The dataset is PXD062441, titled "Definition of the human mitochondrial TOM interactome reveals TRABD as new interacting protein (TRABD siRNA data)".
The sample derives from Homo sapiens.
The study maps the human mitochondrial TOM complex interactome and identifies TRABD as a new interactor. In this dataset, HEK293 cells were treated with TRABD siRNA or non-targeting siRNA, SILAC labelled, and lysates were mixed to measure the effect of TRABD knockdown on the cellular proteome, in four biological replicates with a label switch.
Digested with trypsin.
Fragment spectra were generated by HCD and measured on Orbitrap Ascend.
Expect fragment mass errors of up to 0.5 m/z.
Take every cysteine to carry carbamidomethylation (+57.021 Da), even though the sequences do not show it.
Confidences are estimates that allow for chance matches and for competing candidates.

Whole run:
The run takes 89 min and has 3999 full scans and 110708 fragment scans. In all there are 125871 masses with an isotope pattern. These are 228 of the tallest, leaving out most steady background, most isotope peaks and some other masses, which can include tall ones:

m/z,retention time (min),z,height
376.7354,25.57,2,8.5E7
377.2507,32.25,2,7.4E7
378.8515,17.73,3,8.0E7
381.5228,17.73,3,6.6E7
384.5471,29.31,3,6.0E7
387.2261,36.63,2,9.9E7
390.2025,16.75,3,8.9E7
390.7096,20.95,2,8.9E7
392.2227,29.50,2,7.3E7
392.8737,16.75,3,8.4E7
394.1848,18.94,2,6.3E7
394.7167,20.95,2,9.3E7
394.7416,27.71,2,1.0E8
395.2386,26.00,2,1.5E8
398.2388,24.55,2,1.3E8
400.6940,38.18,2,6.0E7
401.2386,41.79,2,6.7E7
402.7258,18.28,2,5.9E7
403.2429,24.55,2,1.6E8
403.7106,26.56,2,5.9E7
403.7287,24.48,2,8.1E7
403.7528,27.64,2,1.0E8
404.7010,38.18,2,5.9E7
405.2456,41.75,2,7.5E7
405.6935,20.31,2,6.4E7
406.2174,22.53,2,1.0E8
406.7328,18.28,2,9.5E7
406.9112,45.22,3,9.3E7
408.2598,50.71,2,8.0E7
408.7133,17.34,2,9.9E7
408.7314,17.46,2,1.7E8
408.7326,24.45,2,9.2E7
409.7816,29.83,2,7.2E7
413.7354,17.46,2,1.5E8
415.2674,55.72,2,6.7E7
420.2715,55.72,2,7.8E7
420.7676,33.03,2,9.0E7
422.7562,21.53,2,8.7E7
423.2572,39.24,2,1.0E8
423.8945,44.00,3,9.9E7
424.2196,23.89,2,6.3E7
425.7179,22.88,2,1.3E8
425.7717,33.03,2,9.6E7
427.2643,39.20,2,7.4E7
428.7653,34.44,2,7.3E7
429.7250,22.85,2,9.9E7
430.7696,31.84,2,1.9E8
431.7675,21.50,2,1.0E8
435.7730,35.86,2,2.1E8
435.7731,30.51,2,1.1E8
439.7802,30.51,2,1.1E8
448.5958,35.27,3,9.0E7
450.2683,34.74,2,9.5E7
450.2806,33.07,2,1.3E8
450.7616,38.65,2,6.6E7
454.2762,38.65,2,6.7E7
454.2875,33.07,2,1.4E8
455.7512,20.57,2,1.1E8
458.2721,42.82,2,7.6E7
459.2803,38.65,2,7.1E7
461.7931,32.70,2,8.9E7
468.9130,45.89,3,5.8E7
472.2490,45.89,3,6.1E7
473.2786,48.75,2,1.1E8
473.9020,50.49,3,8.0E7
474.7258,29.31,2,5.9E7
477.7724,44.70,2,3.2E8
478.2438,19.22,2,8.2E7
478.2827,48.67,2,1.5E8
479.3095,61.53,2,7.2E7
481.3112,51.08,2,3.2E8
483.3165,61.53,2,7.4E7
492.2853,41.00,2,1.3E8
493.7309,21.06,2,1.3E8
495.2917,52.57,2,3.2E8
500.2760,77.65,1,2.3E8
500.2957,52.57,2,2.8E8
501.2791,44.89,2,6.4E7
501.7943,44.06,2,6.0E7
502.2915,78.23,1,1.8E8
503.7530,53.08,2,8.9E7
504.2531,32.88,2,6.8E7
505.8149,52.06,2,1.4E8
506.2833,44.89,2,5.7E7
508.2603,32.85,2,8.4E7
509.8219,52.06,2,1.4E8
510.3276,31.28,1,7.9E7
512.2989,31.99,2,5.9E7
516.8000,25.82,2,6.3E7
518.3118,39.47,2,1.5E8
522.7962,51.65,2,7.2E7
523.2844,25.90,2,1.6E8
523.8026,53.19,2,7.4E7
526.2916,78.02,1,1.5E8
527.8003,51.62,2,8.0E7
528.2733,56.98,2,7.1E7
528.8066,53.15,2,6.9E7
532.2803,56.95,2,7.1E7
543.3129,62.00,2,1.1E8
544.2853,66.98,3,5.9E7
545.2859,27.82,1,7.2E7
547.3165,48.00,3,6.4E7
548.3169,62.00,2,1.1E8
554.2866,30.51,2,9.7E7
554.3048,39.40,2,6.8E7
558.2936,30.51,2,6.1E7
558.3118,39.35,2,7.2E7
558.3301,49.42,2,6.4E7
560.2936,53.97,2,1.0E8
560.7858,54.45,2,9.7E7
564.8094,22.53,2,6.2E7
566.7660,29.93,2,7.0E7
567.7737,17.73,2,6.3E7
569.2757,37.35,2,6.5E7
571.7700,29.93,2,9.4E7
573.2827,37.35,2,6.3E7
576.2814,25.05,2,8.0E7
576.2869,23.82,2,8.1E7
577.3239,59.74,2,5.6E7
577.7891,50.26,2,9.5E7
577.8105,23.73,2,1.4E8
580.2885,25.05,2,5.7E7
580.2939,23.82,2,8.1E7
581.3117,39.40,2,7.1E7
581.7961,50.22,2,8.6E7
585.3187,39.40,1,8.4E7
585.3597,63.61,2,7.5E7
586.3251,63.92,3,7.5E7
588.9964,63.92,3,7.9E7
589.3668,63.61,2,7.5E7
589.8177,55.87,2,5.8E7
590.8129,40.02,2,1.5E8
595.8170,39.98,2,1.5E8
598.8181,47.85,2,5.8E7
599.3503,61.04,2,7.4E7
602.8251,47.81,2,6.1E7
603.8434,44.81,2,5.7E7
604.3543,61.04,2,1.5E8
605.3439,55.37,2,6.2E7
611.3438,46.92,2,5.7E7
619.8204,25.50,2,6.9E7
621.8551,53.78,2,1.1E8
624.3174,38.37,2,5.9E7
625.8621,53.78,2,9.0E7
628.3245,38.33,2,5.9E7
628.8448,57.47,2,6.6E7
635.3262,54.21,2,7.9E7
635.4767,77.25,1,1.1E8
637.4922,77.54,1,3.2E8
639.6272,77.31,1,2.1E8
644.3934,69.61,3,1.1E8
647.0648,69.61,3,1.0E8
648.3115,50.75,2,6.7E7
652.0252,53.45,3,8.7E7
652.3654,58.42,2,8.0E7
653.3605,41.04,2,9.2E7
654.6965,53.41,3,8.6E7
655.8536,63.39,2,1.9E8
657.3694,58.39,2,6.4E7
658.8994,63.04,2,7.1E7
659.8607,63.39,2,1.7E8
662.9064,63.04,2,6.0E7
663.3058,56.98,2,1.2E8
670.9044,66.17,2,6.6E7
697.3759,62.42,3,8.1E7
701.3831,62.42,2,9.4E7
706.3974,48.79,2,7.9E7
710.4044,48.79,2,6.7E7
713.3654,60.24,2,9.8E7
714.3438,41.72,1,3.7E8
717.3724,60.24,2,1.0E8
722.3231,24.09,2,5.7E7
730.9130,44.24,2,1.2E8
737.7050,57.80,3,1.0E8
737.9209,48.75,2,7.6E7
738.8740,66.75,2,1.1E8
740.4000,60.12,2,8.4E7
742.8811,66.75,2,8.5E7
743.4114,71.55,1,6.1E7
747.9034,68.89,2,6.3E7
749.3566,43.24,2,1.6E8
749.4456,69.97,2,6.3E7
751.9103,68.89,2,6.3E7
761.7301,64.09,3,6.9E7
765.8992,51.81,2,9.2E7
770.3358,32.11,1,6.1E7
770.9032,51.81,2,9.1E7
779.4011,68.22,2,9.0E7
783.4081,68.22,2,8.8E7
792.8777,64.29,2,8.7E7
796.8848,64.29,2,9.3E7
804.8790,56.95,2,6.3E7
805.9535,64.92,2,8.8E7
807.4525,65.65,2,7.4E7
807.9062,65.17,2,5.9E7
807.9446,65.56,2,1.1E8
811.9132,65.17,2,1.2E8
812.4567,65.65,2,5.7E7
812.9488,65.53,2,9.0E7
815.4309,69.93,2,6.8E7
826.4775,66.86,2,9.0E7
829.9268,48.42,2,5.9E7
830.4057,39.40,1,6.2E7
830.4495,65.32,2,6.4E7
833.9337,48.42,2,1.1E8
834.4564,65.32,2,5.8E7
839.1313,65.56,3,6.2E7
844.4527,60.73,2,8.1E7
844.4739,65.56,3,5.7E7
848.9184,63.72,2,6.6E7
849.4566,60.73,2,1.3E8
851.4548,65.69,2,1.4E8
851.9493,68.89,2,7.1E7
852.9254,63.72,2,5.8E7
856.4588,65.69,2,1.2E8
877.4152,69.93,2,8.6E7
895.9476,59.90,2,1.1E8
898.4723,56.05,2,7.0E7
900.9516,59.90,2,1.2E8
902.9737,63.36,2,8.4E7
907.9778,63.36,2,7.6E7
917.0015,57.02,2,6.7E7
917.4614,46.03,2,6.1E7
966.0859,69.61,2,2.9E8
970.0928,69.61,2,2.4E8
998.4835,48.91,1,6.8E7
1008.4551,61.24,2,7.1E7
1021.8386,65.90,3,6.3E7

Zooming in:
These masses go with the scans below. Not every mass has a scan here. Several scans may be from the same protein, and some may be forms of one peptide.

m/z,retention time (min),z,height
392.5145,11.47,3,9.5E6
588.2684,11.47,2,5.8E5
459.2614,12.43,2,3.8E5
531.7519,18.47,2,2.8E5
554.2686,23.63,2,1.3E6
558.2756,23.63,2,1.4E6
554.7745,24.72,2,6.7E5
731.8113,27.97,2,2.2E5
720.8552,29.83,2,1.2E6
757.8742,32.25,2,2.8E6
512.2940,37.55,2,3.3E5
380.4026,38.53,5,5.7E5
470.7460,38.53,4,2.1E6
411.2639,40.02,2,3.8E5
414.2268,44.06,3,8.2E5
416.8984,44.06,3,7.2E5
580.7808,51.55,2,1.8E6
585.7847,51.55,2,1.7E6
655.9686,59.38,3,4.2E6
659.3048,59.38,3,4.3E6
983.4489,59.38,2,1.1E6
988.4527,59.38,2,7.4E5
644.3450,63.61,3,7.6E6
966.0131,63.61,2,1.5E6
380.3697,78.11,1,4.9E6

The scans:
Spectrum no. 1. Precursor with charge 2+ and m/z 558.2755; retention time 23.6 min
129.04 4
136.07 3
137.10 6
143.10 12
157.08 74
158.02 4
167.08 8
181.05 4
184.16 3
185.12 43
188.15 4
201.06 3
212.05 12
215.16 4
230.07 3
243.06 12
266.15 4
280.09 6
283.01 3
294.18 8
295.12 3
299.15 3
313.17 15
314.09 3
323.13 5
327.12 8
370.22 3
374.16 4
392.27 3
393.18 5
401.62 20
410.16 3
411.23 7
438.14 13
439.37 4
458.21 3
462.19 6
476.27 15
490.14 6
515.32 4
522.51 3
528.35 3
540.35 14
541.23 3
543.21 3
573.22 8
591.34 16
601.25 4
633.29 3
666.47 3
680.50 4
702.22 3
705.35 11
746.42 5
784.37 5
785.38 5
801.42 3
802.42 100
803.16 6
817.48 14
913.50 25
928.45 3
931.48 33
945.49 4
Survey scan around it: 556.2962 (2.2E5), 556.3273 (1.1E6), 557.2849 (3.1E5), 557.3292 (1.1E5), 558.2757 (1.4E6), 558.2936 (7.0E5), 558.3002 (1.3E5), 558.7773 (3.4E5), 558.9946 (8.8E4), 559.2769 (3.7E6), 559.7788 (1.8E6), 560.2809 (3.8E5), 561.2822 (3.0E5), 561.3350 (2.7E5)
Possible identities:
#1 AIEPNDYTGK(+8) [near certain, 99%]
From: Gamma-glutamylcyclotransferase (GGCT, O75223)
Fragment assignments: y7 = 802.42, a2 = 157.08, b2 = 185.12, y8 = 931.48, y8-18 = 913.50, y7^2 = 401.62, y5 = 591.34, y4 = 476.27, y3 = 313.17, y2 = 212.05, y6 = 705.35, b2-18 = 167.08, y5-18 = 573.22, b4 = 411.23, y1-18 = 137.10, b4-18 = 393.18, y7-18 = 784.37, y4-18 = 458.21, Imm-Y = 136.07

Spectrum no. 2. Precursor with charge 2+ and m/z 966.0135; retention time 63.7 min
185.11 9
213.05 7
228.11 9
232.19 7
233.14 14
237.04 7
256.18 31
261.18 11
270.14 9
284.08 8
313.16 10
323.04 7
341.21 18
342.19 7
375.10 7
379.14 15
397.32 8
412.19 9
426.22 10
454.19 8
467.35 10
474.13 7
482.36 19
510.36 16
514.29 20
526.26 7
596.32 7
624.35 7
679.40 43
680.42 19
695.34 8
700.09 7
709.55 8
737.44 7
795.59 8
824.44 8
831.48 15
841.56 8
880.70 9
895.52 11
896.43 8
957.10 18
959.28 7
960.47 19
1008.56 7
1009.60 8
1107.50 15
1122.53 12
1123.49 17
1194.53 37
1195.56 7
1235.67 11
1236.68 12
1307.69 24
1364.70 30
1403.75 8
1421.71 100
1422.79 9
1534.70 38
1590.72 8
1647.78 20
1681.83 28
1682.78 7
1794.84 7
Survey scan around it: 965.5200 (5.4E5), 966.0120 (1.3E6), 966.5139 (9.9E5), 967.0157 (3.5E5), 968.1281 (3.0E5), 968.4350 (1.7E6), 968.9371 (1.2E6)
Possible identities:
#1 K(+8)LFIGGLSFETTDESLR(+10) [near certain, 99%]
From: Heterogeneous nuclear ribonucleoprotein A1 (HNRNPA1, P09651) (or a close relative)
Fragment assignments: y13 = 1421.71, y14 = 1534.70, y10 = 1194.53, y12 = 1364.70, y15 = 1681.83, y11 = 1307.69, y4 = 514.29, y8 = 960.47, a4 = 482.36, precursor-18^2 = 957.10, b4 = 510.36, y7 = 831.48, b3-18 = 379.14, y9 = 1107.50, b2-17 = 233.14, y1 = 185.11, y13 isotope = 1422.79, b3 = 397.32, y13-18 = 1403.75, y15^2 = 841.56, b8 = 824.44, b7 = 737.44, b6 = 624.35, b2-18 = 232.19, y10 isotope = 1195.56, y16 = 1794.84, y15 isotope = 1682.78, a6 = 596.32

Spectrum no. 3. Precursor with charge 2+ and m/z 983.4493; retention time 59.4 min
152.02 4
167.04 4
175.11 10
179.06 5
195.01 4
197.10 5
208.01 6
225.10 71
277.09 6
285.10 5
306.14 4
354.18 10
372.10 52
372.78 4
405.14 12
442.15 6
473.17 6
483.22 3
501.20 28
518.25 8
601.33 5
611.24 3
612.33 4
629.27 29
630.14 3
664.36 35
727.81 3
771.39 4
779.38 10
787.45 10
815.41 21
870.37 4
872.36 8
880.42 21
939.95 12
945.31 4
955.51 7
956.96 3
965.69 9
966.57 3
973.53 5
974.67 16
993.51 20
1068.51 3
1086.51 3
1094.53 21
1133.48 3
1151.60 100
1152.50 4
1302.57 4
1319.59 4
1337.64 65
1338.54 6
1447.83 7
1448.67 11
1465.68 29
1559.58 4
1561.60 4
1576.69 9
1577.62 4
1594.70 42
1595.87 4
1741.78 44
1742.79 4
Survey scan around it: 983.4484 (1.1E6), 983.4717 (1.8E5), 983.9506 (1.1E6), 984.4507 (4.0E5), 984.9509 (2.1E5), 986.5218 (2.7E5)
Possible identities:
#1 SHFEQWGTLTDCVVMR [near certain, 99%]
From: Heterogeneous nuclear ribonucleoprotein A1 (HNRNPA1, P09651) (or a close relative)
Fragment assignments: y10 = 1151.60, b2 = 225.10, y11 = 1337.64, b3 = 372.10, y14 = 1741.78, y13 = 1594.70, y5 = 664.36, y12 = 1465.68, b5 = 629.27, b4 = 501.20, y9 = 1094.53, b6 = 815.41, y7 = 880.42, y8 = 993.51, precursor-18^2 = 974.67, y3 = 405.14, y15^2 = 939.95, y12-17 = 1448.67, y6 = 779.38, a6 = 787.45, y1 = 175.11, b3-18 = 354.18, y13-18 = 1576.69, b7 = 872.36, b8-18 = 955.51, y12-18 = 1447.83, y11 isotope = 1338.54, a4 = 473.17, b8 = 973.53, a5 = 601.33, a2 = 197.10, b5-17 = 612.33, b11 = 1302.57, y2 = 306.14, y14 isotope = 1742.79, y13 isotope = 1595.87, y10 isotope = 1152.50, y11-18 = 1319.59, b13 = 1561.60, b4-18 = 483.22, b5-18 = 611.24, b5 isotope = 630.14, b9 = 1086.51, b9-18 = 1068.51, y10-18 = 1133.48

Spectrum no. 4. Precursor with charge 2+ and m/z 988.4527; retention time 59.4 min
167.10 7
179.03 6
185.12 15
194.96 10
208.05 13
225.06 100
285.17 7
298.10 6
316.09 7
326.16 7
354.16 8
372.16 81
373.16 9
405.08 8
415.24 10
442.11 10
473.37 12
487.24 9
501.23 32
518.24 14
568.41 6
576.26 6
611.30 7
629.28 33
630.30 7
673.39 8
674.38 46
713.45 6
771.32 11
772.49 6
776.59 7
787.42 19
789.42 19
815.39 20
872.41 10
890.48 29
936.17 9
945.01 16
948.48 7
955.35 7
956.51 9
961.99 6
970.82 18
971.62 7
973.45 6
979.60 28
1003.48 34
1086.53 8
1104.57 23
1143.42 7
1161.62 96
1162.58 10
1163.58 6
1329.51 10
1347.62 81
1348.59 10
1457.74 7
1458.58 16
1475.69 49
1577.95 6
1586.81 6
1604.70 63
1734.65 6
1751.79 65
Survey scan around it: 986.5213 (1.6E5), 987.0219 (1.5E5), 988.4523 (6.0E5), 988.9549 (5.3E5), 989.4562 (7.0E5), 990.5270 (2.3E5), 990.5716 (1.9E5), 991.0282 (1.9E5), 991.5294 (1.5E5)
Against scan 3, the neutral mass is about 10.01 Da heavier. The peaks in common include that scan's b2, b3, b4, b5, b6, b7, b8 and b9. Shifted by that mass: that scan's y1 to 185.12, y2 to 316.09, y3 to 415.24, y5 to 674.38, y6 to 789.42.
Possible identities:
#1 SHFEQWGTLTDCVVMR(+10) [near certain, 99%]
From: Heterogeneous nuclear ribonucleoprotein A1 (HNRNPA1, P09651) (or a close relative)
Fragment assignments: b2 = 225.06, y10 = 1161.62, y11 = 1347.62, b3 = 372.16, y14 = 1751.79, y13 = 1604.70, y12 = 1475.69, y5 = 674.38, y8 = 1003.48, b5 = 629.28, b4 = 501.23, y7 = 890.48, precursor-18^2 = 979.60, y9 = 1104.57, b6 = 815.39, y6 = 789.42, a6 = 787.42, y12-17 = 1458.58, y15^2 = 945.01, y1 = 185.12, b2-17 = 208.05, y6-18 = 771.32, y11 isotope = 1348.59, b7 = 872.41, y3 = 415.24, y10 isotope = 1162.58, b3 isotope = 373.16, y15-18^2 = 936.17, b8^2 = 487.24, b9 = 1086.53, b3-18 = 354.16, b5 isotope = 630.30, y12-18 = 1457.74, y2 = 316.09, b8-18 = 955.35, b5-18 = 611.30, y1-18 = 167.10, y10-18 = 1143.42, y13-18 = 1586.81, y14-17 = 1734.65, b8 = 973.45, y6-18 isotope = 772.49, y2-18 = 298.10

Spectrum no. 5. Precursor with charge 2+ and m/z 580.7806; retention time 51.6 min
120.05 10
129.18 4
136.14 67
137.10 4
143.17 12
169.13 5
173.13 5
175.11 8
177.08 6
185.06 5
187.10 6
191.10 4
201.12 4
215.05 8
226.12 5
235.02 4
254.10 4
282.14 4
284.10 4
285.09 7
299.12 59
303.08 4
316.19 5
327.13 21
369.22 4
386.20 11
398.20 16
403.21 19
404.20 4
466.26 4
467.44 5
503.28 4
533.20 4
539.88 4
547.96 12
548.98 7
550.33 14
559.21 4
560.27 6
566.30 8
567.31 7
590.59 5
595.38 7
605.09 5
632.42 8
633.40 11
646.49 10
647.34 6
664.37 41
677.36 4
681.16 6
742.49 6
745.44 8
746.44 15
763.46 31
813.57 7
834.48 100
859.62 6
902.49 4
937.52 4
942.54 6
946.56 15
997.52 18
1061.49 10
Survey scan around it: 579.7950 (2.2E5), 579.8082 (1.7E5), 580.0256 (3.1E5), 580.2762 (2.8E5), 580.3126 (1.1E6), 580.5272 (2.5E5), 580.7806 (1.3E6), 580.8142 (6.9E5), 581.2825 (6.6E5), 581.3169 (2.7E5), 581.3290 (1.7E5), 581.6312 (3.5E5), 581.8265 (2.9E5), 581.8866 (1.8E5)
Possible identities:
#1 YYAVNFPMR [near certain, 99%]
From: Histone deacetylase 2 (HDAC2, Q92769)
Fragment assignments: y7 = 834.48, a2 = 299.12, y5 = 664.37, y6 = 763.46, b2 = 327.13, y3 = 403.21, y8 = 997.52, b3 = 398.20, y6-17 = 746.44, y4 = 550.33, y3-17 = 386.20, Imm-F = 120.05, y6-18 = 745.44, y1 = 175.11, y4-17 = 533.20, y3 isotope = 404.20

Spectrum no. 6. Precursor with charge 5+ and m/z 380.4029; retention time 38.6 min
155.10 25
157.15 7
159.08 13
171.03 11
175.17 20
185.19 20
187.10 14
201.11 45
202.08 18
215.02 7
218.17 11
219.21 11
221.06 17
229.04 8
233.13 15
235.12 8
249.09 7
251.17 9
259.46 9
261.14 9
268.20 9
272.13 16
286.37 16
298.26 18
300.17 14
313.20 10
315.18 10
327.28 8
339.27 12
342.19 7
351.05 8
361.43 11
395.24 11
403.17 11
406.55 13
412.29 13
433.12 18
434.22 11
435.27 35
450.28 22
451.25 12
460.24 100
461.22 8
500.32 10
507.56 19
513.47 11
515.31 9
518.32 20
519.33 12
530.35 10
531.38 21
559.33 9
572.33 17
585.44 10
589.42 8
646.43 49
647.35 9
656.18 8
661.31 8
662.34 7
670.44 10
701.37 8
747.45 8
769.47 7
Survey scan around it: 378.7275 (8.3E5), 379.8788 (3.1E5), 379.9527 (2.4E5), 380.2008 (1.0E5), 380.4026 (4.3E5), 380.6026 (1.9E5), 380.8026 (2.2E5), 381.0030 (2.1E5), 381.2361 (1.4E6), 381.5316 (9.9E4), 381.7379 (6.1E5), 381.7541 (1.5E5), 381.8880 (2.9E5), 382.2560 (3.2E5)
Possible identities:
#1 IFVGGIK(+8)EDTEEHHLR(+10) [toss-up, 50%]
#2 LFVGGIK(+8)EDTEEHHLR(+10) [toss-up, 50%]
From: Heterogeneous nuclear ribonucleoprotein A1 (HNRNPA1, P09651) (or a close relative)
Fragment assignments (first sequence): y3 = 435.27, y1 = 185.19, y2 = 298.26, y4 = 572.33, a2 = 233.13, b2 = 261.14, y5 = 701.37

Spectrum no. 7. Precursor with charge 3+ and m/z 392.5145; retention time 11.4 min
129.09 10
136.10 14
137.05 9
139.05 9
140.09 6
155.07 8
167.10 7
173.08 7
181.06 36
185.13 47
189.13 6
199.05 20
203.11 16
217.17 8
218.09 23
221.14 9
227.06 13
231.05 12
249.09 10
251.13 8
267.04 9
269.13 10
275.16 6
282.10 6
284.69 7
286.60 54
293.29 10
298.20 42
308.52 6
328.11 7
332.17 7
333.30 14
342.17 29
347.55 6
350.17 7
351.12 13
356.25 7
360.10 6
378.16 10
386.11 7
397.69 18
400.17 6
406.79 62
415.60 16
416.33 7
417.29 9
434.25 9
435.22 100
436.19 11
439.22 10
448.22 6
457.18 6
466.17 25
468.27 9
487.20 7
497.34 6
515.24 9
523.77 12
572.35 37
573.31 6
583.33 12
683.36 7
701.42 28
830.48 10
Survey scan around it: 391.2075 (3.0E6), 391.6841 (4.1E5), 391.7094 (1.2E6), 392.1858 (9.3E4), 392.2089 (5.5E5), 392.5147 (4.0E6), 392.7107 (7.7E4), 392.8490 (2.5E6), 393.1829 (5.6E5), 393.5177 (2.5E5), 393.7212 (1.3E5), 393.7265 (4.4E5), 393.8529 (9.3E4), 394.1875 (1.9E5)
Possible identities:
#1 EDTEEHHLR(+10) [near certain, 99%]
From: Heterogeneous nuclear ribonucleoprotein A1 (HNRNPA1, P09651) (or a close relative)
Fragment assignments: y3 = 435.22, y6-18^2 = 406.79, y4^2 = 286.60, y1 = 185.13, y2 = 298.20, y4 = 572.35, y5 = 701.42, y7^2 = 466.17, y6^2 = 415.60, b2-18 = 227.06, y5^2 = 351.12, y8^2 = 523.77, y3 isotope = 436.19, y6 = 830.48, y3-18 = 417.29, a2 = 217.17, y5-18 = 683.36, b3-18 = 328.11, b8-18^2 = 487.20, y1-18 = 167.10, y4 isotope = 573.31

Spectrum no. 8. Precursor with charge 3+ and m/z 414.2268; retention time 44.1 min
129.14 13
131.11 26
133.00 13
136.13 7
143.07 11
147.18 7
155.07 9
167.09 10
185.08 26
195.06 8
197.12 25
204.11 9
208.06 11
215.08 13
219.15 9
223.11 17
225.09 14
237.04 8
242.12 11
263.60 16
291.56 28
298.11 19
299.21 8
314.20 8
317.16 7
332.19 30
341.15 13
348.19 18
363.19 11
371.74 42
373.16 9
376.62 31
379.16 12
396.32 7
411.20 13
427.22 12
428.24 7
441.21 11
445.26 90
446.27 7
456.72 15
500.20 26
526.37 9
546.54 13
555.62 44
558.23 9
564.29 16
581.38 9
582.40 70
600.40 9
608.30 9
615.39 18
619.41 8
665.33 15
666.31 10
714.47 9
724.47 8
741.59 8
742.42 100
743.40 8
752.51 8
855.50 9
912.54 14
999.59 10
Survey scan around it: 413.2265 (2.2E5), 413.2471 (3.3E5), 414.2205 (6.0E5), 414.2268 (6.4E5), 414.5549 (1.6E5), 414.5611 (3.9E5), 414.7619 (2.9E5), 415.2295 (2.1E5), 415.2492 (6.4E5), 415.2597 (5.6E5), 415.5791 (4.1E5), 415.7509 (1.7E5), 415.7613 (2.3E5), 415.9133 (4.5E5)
Possible identities:
#1 ELFVHGLPGSGK [near certain, 99%]
From: Schlafen family member 11 (SLFN11, Q7Z7L1) (or a close relative)
Fragment assignments: y5 = 445.26, y8^2 = 376.62, y10^2 = 500.20, y4 = 348.19, y7 = 615.39, y5^2 = 223.11, b6-18 = 665.33, b2-18 = 225.09, y1-18 = 129.14, a2 = 215.08, y5-18 = 427.22, b5-18 = 608.30, y2 = 204.11, y6 = 558.23, y8 = 752.51, y1 = 147.18, y5 isotope = 446.27

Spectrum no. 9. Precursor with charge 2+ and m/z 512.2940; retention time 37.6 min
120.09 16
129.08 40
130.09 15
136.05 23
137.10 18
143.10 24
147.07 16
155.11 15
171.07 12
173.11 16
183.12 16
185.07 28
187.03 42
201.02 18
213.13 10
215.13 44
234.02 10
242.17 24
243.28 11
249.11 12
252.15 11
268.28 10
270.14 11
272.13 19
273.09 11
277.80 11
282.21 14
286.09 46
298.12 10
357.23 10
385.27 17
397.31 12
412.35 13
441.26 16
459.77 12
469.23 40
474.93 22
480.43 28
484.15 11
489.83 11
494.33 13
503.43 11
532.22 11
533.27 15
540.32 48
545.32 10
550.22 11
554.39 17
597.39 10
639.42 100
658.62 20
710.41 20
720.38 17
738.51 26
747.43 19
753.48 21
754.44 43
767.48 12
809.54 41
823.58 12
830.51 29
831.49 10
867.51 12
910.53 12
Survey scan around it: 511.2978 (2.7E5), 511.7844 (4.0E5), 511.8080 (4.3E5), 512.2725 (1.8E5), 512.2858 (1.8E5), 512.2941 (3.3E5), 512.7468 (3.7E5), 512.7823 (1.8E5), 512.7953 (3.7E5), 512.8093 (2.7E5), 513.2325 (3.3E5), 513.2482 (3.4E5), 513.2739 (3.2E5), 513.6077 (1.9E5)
Possible identities:
#1 DVAVVAGGLGR(+10) [near certain, 99%]
From: V-type proton ATPase subunit S1 (ATP6AP1, Q15904)
Fragment assignments: y7 = 639.42, y6 = 540.32, b3 = 286.09, b2 = 215.13, a2 = 187.03, y9 = 809.54, y5 = 469.23, y1 = 185.07, y8 = 738.51, y2 = 242.17, b4 = 385.27, y4 = 412.35, precursor-18^2 = 503.43, a4 = 357.23

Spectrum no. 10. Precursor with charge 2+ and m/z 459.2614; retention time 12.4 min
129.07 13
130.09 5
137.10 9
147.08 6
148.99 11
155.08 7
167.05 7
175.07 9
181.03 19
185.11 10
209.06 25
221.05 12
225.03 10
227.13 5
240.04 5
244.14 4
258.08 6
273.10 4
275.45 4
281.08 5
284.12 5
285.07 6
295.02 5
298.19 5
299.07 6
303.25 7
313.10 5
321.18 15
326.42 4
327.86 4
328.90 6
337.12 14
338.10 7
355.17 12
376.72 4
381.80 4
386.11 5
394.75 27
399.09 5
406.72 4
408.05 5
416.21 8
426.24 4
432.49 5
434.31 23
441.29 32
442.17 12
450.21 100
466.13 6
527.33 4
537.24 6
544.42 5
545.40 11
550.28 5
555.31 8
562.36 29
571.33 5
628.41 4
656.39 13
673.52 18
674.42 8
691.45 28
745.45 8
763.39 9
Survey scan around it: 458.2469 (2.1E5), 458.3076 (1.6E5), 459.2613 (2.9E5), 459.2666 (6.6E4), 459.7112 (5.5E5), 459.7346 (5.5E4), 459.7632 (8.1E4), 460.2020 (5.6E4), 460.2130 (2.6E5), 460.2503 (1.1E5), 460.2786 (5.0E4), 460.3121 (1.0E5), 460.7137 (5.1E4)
Possible identities:
#1 EPEQLR(+10)K(+8) [near certain, 99%]
From: Heterogeneous nuclear ribonucleoprotein A1 (HNRNPA1, P09651) (or a close relative)
Fragment assignments: precursor-18^2 = 450.21, y4 = 562.36, y5 = 691.45, y6^2 = 394.75, b2-18 = 209.06, y3 = 434.31, y2 = 321.18, y1-18 = 137.10, b6 = 763.39, y3-18 = 416.21, b6-18 = 745.45, y1 = 155.08, y2-18 = 303.25, b4-18 = 466.13, b2 = 227.13

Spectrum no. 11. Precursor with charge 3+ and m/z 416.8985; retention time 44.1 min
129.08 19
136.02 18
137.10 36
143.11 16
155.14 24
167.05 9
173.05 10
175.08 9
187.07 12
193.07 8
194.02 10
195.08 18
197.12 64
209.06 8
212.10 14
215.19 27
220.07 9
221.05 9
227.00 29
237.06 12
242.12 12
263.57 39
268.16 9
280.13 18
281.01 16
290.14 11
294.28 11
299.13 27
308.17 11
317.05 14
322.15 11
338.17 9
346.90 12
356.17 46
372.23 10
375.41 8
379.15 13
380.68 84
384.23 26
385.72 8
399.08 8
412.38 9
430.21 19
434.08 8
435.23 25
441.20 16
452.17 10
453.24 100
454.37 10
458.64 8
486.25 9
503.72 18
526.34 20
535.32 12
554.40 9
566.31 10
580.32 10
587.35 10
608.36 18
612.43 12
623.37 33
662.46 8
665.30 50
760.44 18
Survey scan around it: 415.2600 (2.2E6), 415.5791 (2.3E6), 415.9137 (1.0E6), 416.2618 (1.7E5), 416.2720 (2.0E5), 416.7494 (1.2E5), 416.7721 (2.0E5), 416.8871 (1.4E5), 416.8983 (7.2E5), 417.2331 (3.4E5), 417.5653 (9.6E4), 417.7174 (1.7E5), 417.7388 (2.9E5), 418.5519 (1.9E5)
Against scan 8, this peptide measures about 8.02 Da heavier. Shifted by that mass: scan 8's y1 to 155.14, y2 to 212.10, y4 to 356.17, y5 to 453.24, y6 to 566.31.
Possible identities:
#1 ELFVHGLPGSGK(+8) [near certain, 99%]
From: Schlafen family member 11 (SLFN11, Q7Z7L1) (or a close relative)
Fragment assignments: y5 = 453.24, y8^2 = 380.68, b6-18 = 665.30, y4 = 356.17, y1-18 = 137.10, y7 = 623.37, y3 = 299.13, y5-18 = 435.23, y1 = 155.14, y9^2 = 430.21, y10^2 = 503.72, y2-17 = 195.08, b5-18 = 608.36, y8 = 760.44, y2 = 212.10, y6 = 566.31, y5 isotope = 454.37, y4-18 = 338.17, b7^2 = 399.08

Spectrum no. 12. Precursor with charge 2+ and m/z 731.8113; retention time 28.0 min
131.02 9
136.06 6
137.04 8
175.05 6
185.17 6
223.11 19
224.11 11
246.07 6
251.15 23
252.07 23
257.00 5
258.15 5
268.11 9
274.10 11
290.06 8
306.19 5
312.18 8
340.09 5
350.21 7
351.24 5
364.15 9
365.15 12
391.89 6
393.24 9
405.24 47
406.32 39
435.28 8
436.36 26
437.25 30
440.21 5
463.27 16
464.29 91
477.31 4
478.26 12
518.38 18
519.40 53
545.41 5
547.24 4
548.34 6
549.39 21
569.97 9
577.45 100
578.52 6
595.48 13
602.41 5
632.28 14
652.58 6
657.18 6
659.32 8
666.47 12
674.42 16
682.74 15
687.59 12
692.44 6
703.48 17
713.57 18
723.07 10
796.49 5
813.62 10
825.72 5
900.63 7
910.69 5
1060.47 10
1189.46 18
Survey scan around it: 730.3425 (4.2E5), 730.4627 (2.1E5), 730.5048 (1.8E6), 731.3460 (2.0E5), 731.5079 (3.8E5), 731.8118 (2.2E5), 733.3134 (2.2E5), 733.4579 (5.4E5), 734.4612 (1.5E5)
Possible identities:
#1 LCECSFNDPNAK(+8) [very likely, 90%]
From: Zinc finger RNA-binding protein (ZFR, Q96KR1)
Fragment assignments: y4 = 437.25, y10 = 1189.46, b5-18 = 632.28, y10^2 = 595.48, y6 or y11-18^2 = 666.47, b2 = 274.10, y9 = 1060.47, y7 = 813.62, precursor-18^2 = 723.07, y1-18 = 137.04, a2 = 246.07, y3 = 340.09, y7-17 = 796.49

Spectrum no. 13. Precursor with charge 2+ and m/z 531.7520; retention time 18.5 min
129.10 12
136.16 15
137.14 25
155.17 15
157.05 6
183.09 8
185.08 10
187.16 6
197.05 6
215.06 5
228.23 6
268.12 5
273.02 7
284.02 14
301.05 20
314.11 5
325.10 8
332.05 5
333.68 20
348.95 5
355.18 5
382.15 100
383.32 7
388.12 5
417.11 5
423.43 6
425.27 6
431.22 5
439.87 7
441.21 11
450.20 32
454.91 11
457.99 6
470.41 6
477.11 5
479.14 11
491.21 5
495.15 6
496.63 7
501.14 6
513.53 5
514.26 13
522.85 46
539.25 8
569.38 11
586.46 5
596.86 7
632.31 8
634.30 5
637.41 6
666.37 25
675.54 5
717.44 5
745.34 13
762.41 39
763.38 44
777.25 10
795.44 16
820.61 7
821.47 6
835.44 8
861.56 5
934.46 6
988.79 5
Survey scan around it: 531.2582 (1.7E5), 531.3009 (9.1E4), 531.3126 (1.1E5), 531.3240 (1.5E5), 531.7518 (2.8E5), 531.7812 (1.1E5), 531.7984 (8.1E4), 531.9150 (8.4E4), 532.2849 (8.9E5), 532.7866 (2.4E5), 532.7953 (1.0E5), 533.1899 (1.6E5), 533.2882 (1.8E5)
Possible identities:
#1 YHSDEYIK(+8) [near certain, 99%]
From: Histone deacetylase 2 (HDAC2, Q92769)
Fragment assignments: y6^2 = 382.15, precursor-18^2 = 522.85, y6 = 762.41, y7^2 = 450.20, y1-18 = 137.14, b2 = 301.05, b6 = 795.44, y1 = 155.17, y6-17 = 745.34, y7-18^2 = 441.21, b7^2 = 454.91, b6-18 = 777.25, b5 = 632.31, y2 = 268.12, b3 = 388.12, y3 = 431.22

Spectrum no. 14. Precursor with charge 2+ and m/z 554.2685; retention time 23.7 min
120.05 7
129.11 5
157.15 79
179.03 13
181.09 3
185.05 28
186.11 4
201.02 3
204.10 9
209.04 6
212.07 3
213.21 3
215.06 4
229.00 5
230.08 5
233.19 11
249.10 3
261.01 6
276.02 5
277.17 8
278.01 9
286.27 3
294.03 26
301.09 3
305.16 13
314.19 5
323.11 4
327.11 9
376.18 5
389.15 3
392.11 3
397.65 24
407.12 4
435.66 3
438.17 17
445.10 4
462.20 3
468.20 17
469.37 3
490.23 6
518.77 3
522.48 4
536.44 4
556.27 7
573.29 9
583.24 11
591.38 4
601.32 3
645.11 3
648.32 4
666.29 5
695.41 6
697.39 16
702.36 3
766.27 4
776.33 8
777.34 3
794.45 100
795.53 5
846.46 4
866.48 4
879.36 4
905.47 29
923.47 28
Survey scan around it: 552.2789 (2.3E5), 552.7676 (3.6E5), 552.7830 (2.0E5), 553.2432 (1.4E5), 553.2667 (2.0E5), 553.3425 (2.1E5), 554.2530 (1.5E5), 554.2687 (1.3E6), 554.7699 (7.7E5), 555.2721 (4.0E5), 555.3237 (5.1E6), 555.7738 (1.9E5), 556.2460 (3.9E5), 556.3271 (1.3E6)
Compared with scan 1, this peptide measures about 8.01 Da lighter. The peaks in common include that scan's b2. Shifted by that mass: that scan's y2 to 204.10, y3 to 305.16, y4 to 468.20, y5 to 583.24, y6 to 697.39.
Possible identities:
#1 AIEPNDYTGK [near certain, 99%]
From: Gamma-glutamylcyclotransferase (GGCT, O75223)
Fragment assignments: y7 = 794.45, a2 = 157.15, y8-18 = 905.47, y8 = 923.47, b2 = 185.05, y7^2 = 397.65, y4 = 468.20, y6 = 697.39, y3 = 305.16, y5 = 583.24, y2 = 204.10, y7-18 = 776.33, b3 = 314.19, y1-18 = 129.11, y7 isotope = 795.53, y9^2 = 518.77, y8^2 = 462.20, y4 isotope = 469.37

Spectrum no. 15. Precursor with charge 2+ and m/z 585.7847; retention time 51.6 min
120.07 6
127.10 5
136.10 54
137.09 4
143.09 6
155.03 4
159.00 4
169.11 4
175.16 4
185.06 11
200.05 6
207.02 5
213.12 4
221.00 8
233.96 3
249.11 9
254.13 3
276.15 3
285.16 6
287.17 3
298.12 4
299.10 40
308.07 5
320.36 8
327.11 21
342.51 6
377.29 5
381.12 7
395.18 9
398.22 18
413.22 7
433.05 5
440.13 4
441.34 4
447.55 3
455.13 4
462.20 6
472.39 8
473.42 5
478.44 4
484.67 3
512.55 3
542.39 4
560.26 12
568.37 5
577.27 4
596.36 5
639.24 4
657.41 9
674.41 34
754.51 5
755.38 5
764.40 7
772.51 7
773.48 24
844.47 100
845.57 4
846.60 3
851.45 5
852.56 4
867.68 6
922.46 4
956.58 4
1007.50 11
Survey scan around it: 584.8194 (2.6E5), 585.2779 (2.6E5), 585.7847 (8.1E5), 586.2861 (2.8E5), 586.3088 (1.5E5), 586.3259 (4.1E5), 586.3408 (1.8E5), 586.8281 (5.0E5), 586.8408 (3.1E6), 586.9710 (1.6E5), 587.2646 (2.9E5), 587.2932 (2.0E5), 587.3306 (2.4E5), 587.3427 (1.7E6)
Compared with scan 5, the neutral mass is about 10.01 Da heavier. Recurring here: scan 5's b2 and b3. Shifted by that mass: scan 5's y1 to 185.06, y3 to 413.22, y4 to 560.26, y5 to 674.41, y6 to 773.48.
Possible identities:
#1 YYAVNFPMR(+10) [near certain, 99%]
From: Histone deacetylase 2 (HDAC2, Q92769)
Fragment assignments: y7 = 844.47, a2 = 299.10, y5 = 674.41, y6 = 773.48, b2 = 327.11, b3 = 398.22, y4 = 560.26, y8 = 1007.50, y1 = 185.06, y5-17 = 657.41, y3-18 = 395.18, y3 = 413.22, Imm-F = 120.07, y2-18 = 298.12, y7 isotope = 845.57

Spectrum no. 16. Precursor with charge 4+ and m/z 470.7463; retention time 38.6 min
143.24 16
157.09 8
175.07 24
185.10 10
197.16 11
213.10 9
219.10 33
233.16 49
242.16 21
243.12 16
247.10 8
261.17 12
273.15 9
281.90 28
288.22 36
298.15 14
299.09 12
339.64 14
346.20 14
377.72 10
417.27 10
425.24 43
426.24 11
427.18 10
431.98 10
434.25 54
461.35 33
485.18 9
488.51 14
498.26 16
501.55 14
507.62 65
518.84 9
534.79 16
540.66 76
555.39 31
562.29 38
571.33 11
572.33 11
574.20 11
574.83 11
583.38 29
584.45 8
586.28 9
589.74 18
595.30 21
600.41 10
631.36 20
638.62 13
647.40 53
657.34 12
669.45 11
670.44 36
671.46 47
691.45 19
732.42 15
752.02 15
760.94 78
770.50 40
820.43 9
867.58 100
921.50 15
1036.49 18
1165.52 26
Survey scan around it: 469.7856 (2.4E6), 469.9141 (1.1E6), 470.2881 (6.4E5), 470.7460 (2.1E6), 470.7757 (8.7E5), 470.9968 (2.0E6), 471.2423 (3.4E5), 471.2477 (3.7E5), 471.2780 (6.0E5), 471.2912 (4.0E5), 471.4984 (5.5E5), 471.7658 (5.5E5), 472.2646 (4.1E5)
Possible identities:
#1 IFVGGIKEDTEEHHLR [toss-up, 50%]
#2 LFVGGIKEDTEEHHLR [toss-up, 50%]
From: Heterogeneous nuclear ribonucleoprotein A1 (HNRNPA1, P09651) (or a close relative)
Fragment assignments (first sequence): y13^2 = 760.94, y14^3 = 540.66, y13^3 = 507.62, y10^2 = 647.40, a2 = 233.16, y3 = 425.24, y4 = 562.29, y2 = 288.22, y7^2 = 461.35, y9^2 = 583.38, y4^2 = 281.90, y9 = 1165.52, y1 = 175.07, b11^2 = 595.30, y5 = 691.45, y8 = 1036.49, y7 = 921.50, y12^2 = 732.42, y13-18^2 = 752.02, y5^2 or y8^3 = 346.20, b2 = 261.17, y3 isotope = 426.24, b4 = 417.27, y8^2 = 518.84, y3^2 = 213.10, y6 = 820.43, b11-18^2 = 586.28, y1-18 = 157.09

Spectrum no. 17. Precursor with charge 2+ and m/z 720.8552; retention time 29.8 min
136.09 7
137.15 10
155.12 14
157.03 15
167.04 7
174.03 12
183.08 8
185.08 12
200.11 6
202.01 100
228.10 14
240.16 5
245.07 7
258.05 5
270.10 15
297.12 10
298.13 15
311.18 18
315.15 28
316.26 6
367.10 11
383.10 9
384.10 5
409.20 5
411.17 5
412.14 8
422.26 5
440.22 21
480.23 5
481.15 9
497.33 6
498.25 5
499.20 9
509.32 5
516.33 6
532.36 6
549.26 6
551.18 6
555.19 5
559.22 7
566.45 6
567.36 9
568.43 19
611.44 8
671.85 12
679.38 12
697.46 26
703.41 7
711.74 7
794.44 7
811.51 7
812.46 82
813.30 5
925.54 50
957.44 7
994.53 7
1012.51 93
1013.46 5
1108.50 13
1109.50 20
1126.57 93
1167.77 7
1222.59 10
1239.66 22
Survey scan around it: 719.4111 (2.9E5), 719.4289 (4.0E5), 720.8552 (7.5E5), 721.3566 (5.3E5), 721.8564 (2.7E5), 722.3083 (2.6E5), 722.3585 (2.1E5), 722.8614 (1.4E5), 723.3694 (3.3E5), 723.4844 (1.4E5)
Possible identities:
#1 SNLNSLDEQEGVK(+8) [near certain, 99%]
From: Gamma-glutamylcyclotransferase (GGCT, O75223)
Fragment assignments: b2 = 202.01, y9 = 1012.51, y10 = 1126.57, y7 = 812.46, y8 = 925.54, b3 = 315.15, y6 = 697.46, y11 = 1239.66, y4 = 440.22, y10-17 = 1109.50, y5 = 568.43, y3 = 311.18, b3-17 = 298.13, y1 = 155.12, y10-18 = 1108.50, a2 = 174.03, y6-18 = 679.38, b2-17 = 185.08, b3-18 = 297.12, y1-18 = 137.15, y11-17 = 1222.59, b5-17 = 499.20, y11-18^2 or b6-18 = 611.44, b4-17 = 412.14, y9-18 = 994.53, y7-18 = 794.44, b5 = 516.33, y7 isotope = 813.30, y9 isotope = 1013.46, b4-18 = 411.17, y4-18 = 422.26

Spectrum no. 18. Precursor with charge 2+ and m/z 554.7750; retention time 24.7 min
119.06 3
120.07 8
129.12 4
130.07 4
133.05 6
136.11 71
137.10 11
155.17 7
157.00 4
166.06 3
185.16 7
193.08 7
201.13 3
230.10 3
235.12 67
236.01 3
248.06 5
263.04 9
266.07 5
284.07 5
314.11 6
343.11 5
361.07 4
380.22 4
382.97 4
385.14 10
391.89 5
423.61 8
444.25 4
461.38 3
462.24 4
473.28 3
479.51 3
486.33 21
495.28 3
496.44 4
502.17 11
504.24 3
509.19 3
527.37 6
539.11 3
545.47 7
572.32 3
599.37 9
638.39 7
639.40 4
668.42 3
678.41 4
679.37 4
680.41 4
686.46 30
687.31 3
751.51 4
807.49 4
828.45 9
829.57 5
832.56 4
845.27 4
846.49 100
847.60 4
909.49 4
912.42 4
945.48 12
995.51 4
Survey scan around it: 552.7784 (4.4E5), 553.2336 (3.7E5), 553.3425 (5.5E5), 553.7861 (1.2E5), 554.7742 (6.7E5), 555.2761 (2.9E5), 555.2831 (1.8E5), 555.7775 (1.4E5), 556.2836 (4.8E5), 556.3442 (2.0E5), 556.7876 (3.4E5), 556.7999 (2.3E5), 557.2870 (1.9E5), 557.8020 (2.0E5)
Possible identities:
#1 YVCSLTTEK(+8) [near certain, 99%]
From: Schlafen family member 11 (SLFN11, Q7Z7L1)
Fragment assignments: y7 = 846.49, a2 = 235.12, y6 = 686.46, y4 = 486.33, y8 = 945.48, y3 = 385.14, b2 = 263.04, y7-18 = 828.45, y5 = 599.37, y7^2 = 423.61, y1 = 155.17, y7-18 isotope = 829.57, b7-18 = 807.49, y7 isotope = 847.60, y6-18 = 668.42, y8^2 = 473.28, y6 isotope = 687.31

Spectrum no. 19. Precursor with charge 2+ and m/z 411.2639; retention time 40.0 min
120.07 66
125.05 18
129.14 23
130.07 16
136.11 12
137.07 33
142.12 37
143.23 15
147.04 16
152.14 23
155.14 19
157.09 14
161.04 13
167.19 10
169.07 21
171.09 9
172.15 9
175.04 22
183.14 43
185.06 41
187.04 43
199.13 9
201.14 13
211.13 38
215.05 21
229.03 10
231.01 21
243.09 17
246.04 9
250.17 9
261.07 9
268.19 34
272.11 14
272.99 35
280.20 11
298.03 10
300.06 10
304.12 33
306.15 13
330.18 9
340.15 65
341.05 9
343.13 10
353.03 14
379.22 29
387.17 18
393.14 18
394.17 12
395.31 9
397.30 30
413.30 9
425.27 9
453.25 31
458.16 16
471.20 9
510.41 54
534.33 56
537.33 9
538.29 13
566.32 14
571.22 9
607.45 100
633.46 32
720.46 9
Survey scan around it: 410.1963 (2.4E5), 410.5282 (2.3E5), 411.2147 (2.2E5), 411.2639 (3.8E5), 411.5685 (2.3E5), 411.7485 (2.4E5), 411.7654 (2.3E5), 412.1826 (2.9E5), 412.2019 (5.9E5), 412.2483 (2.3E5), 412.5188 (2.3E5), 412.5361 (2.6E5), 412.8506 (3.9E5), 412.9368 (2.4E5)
Possible identities:
#1 LTPLELK(+8) [toss-up, 50%]
#2 LTPLEIK(+8) [toss-up, 50%]
From: CD2-associated protein (CD2AP, Q9Y5K6) (or a close relative)
Fragment assignments (first sequence): y5 = 607.45, y4 = 510.41, a2 = 187.04, y2 = 268.19, y1-18 = 137.07, y3 = 397.30, y3-18 = 379.22, b2 = 215.05, y1 = 155.14, b4 = 425.27

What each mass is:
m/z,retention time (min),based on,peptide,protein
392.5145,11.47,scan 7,EDTEEHHLR(+10),HNRNPA1 (or a close relative)
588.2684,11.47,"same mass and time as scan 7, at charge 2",EDTEEHHLR(+10),HNRNPA1 (or a close relative)
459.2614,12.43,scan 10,EPEQLR(+10)K(+8),HNRNPA1 (or a close relative)
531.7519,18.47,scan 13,YHSDEYIK(+8),HDAC2
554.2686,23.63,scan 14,AIEPNDYTGK,GGCT
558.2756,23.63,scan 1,AIEPNDYTGK(+8),GGCT
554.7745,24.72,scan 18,YVCSLTTEK(+8),SLFN11
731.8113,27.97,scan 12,LCECSFNDPNAK(+8),ZFR
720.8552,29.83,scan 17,SNLNSLDEQEGVK(+8),GGCT
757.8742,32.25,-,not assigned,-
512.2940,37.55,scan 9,DVAVVAGGLGR(+10),ATP6AP1
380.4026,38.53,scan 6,IFVGGIK(+8)EDTEEHHLR(+10) (I or L uncertain),HNRNPA1 (or a close relative)
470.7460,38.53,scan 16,IFVGGIKEDTEEHHLR (I or L uncertain),HNRNPA1 (or a close relative)
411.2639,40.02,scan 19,LTPLELK(+8) (I or L uncertain),CD2AP (or a close relative)
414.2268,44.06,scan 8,ELFVHGLPGSGK,SLFN11 (or a close relative)
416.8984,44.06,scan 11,ELFVHGLPGSGK(+8),SLFN11 (or a close relative)
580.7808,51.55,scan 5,YYAVNFPMR,HDAC2
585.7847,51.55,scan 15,YYAVNFPMR(+10),HDAC2
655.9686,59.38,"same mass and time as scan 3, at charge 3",SHFEQWGTLTDCVVMR,HNRNPA1 (or a close relative)
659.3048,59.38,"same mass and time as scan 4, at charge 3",SHFEQWGTLTDCVVMR(+10),HNRNPA1 (or a close relative)
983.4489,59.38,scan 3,SHFEQWGTLTDCVVMR,HNRNPA1 (or a close relative)
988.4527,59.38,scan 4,SHFEQWGTLTDCVVMR(+10),HNRNPA1 (or a close relative)
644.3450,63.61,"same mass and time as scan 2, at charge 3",K(+8)LFIGGLSFETTDESLR(+10),HNRNPA1 (or a close relative)
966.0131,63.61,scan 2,K(+8)LFIGGLSFETTDESLR(+10),HNRNPA1 (or a close relative)
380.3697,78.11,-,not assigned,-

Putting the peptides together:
- Scans 1, 14 and 17: 2 peptides of Gamma-glutamylcyclotransferase (GGCT, O75223). These scans cover residues 89-101 and 162-171 of its 188 residues.
- Scans 2, 3, 4, 6, 7, 10 and 16: 5 peptides of Heterogeneous nuclear ribonucleoprotein A1 (HNRNPA1, P09651). These scans cover residues 9-47 and 107-122 of its 372 residues. Each could also come from a close relative.
- Scans 5, 13 and 15: 2 peptides of Histone deacetylase 2 (HDAC2, Q92769). These scans cover residues 68-75 and 222-230 of its 488 residues.
- Scans 8, 11 and 18: 2 peptides of Schlafen family member 11 (SLFN11, Q7Z7L1). These scans cover residues 338-346 and 594-605 of its 901 residues. 1 of the peptides could also come from a close relative.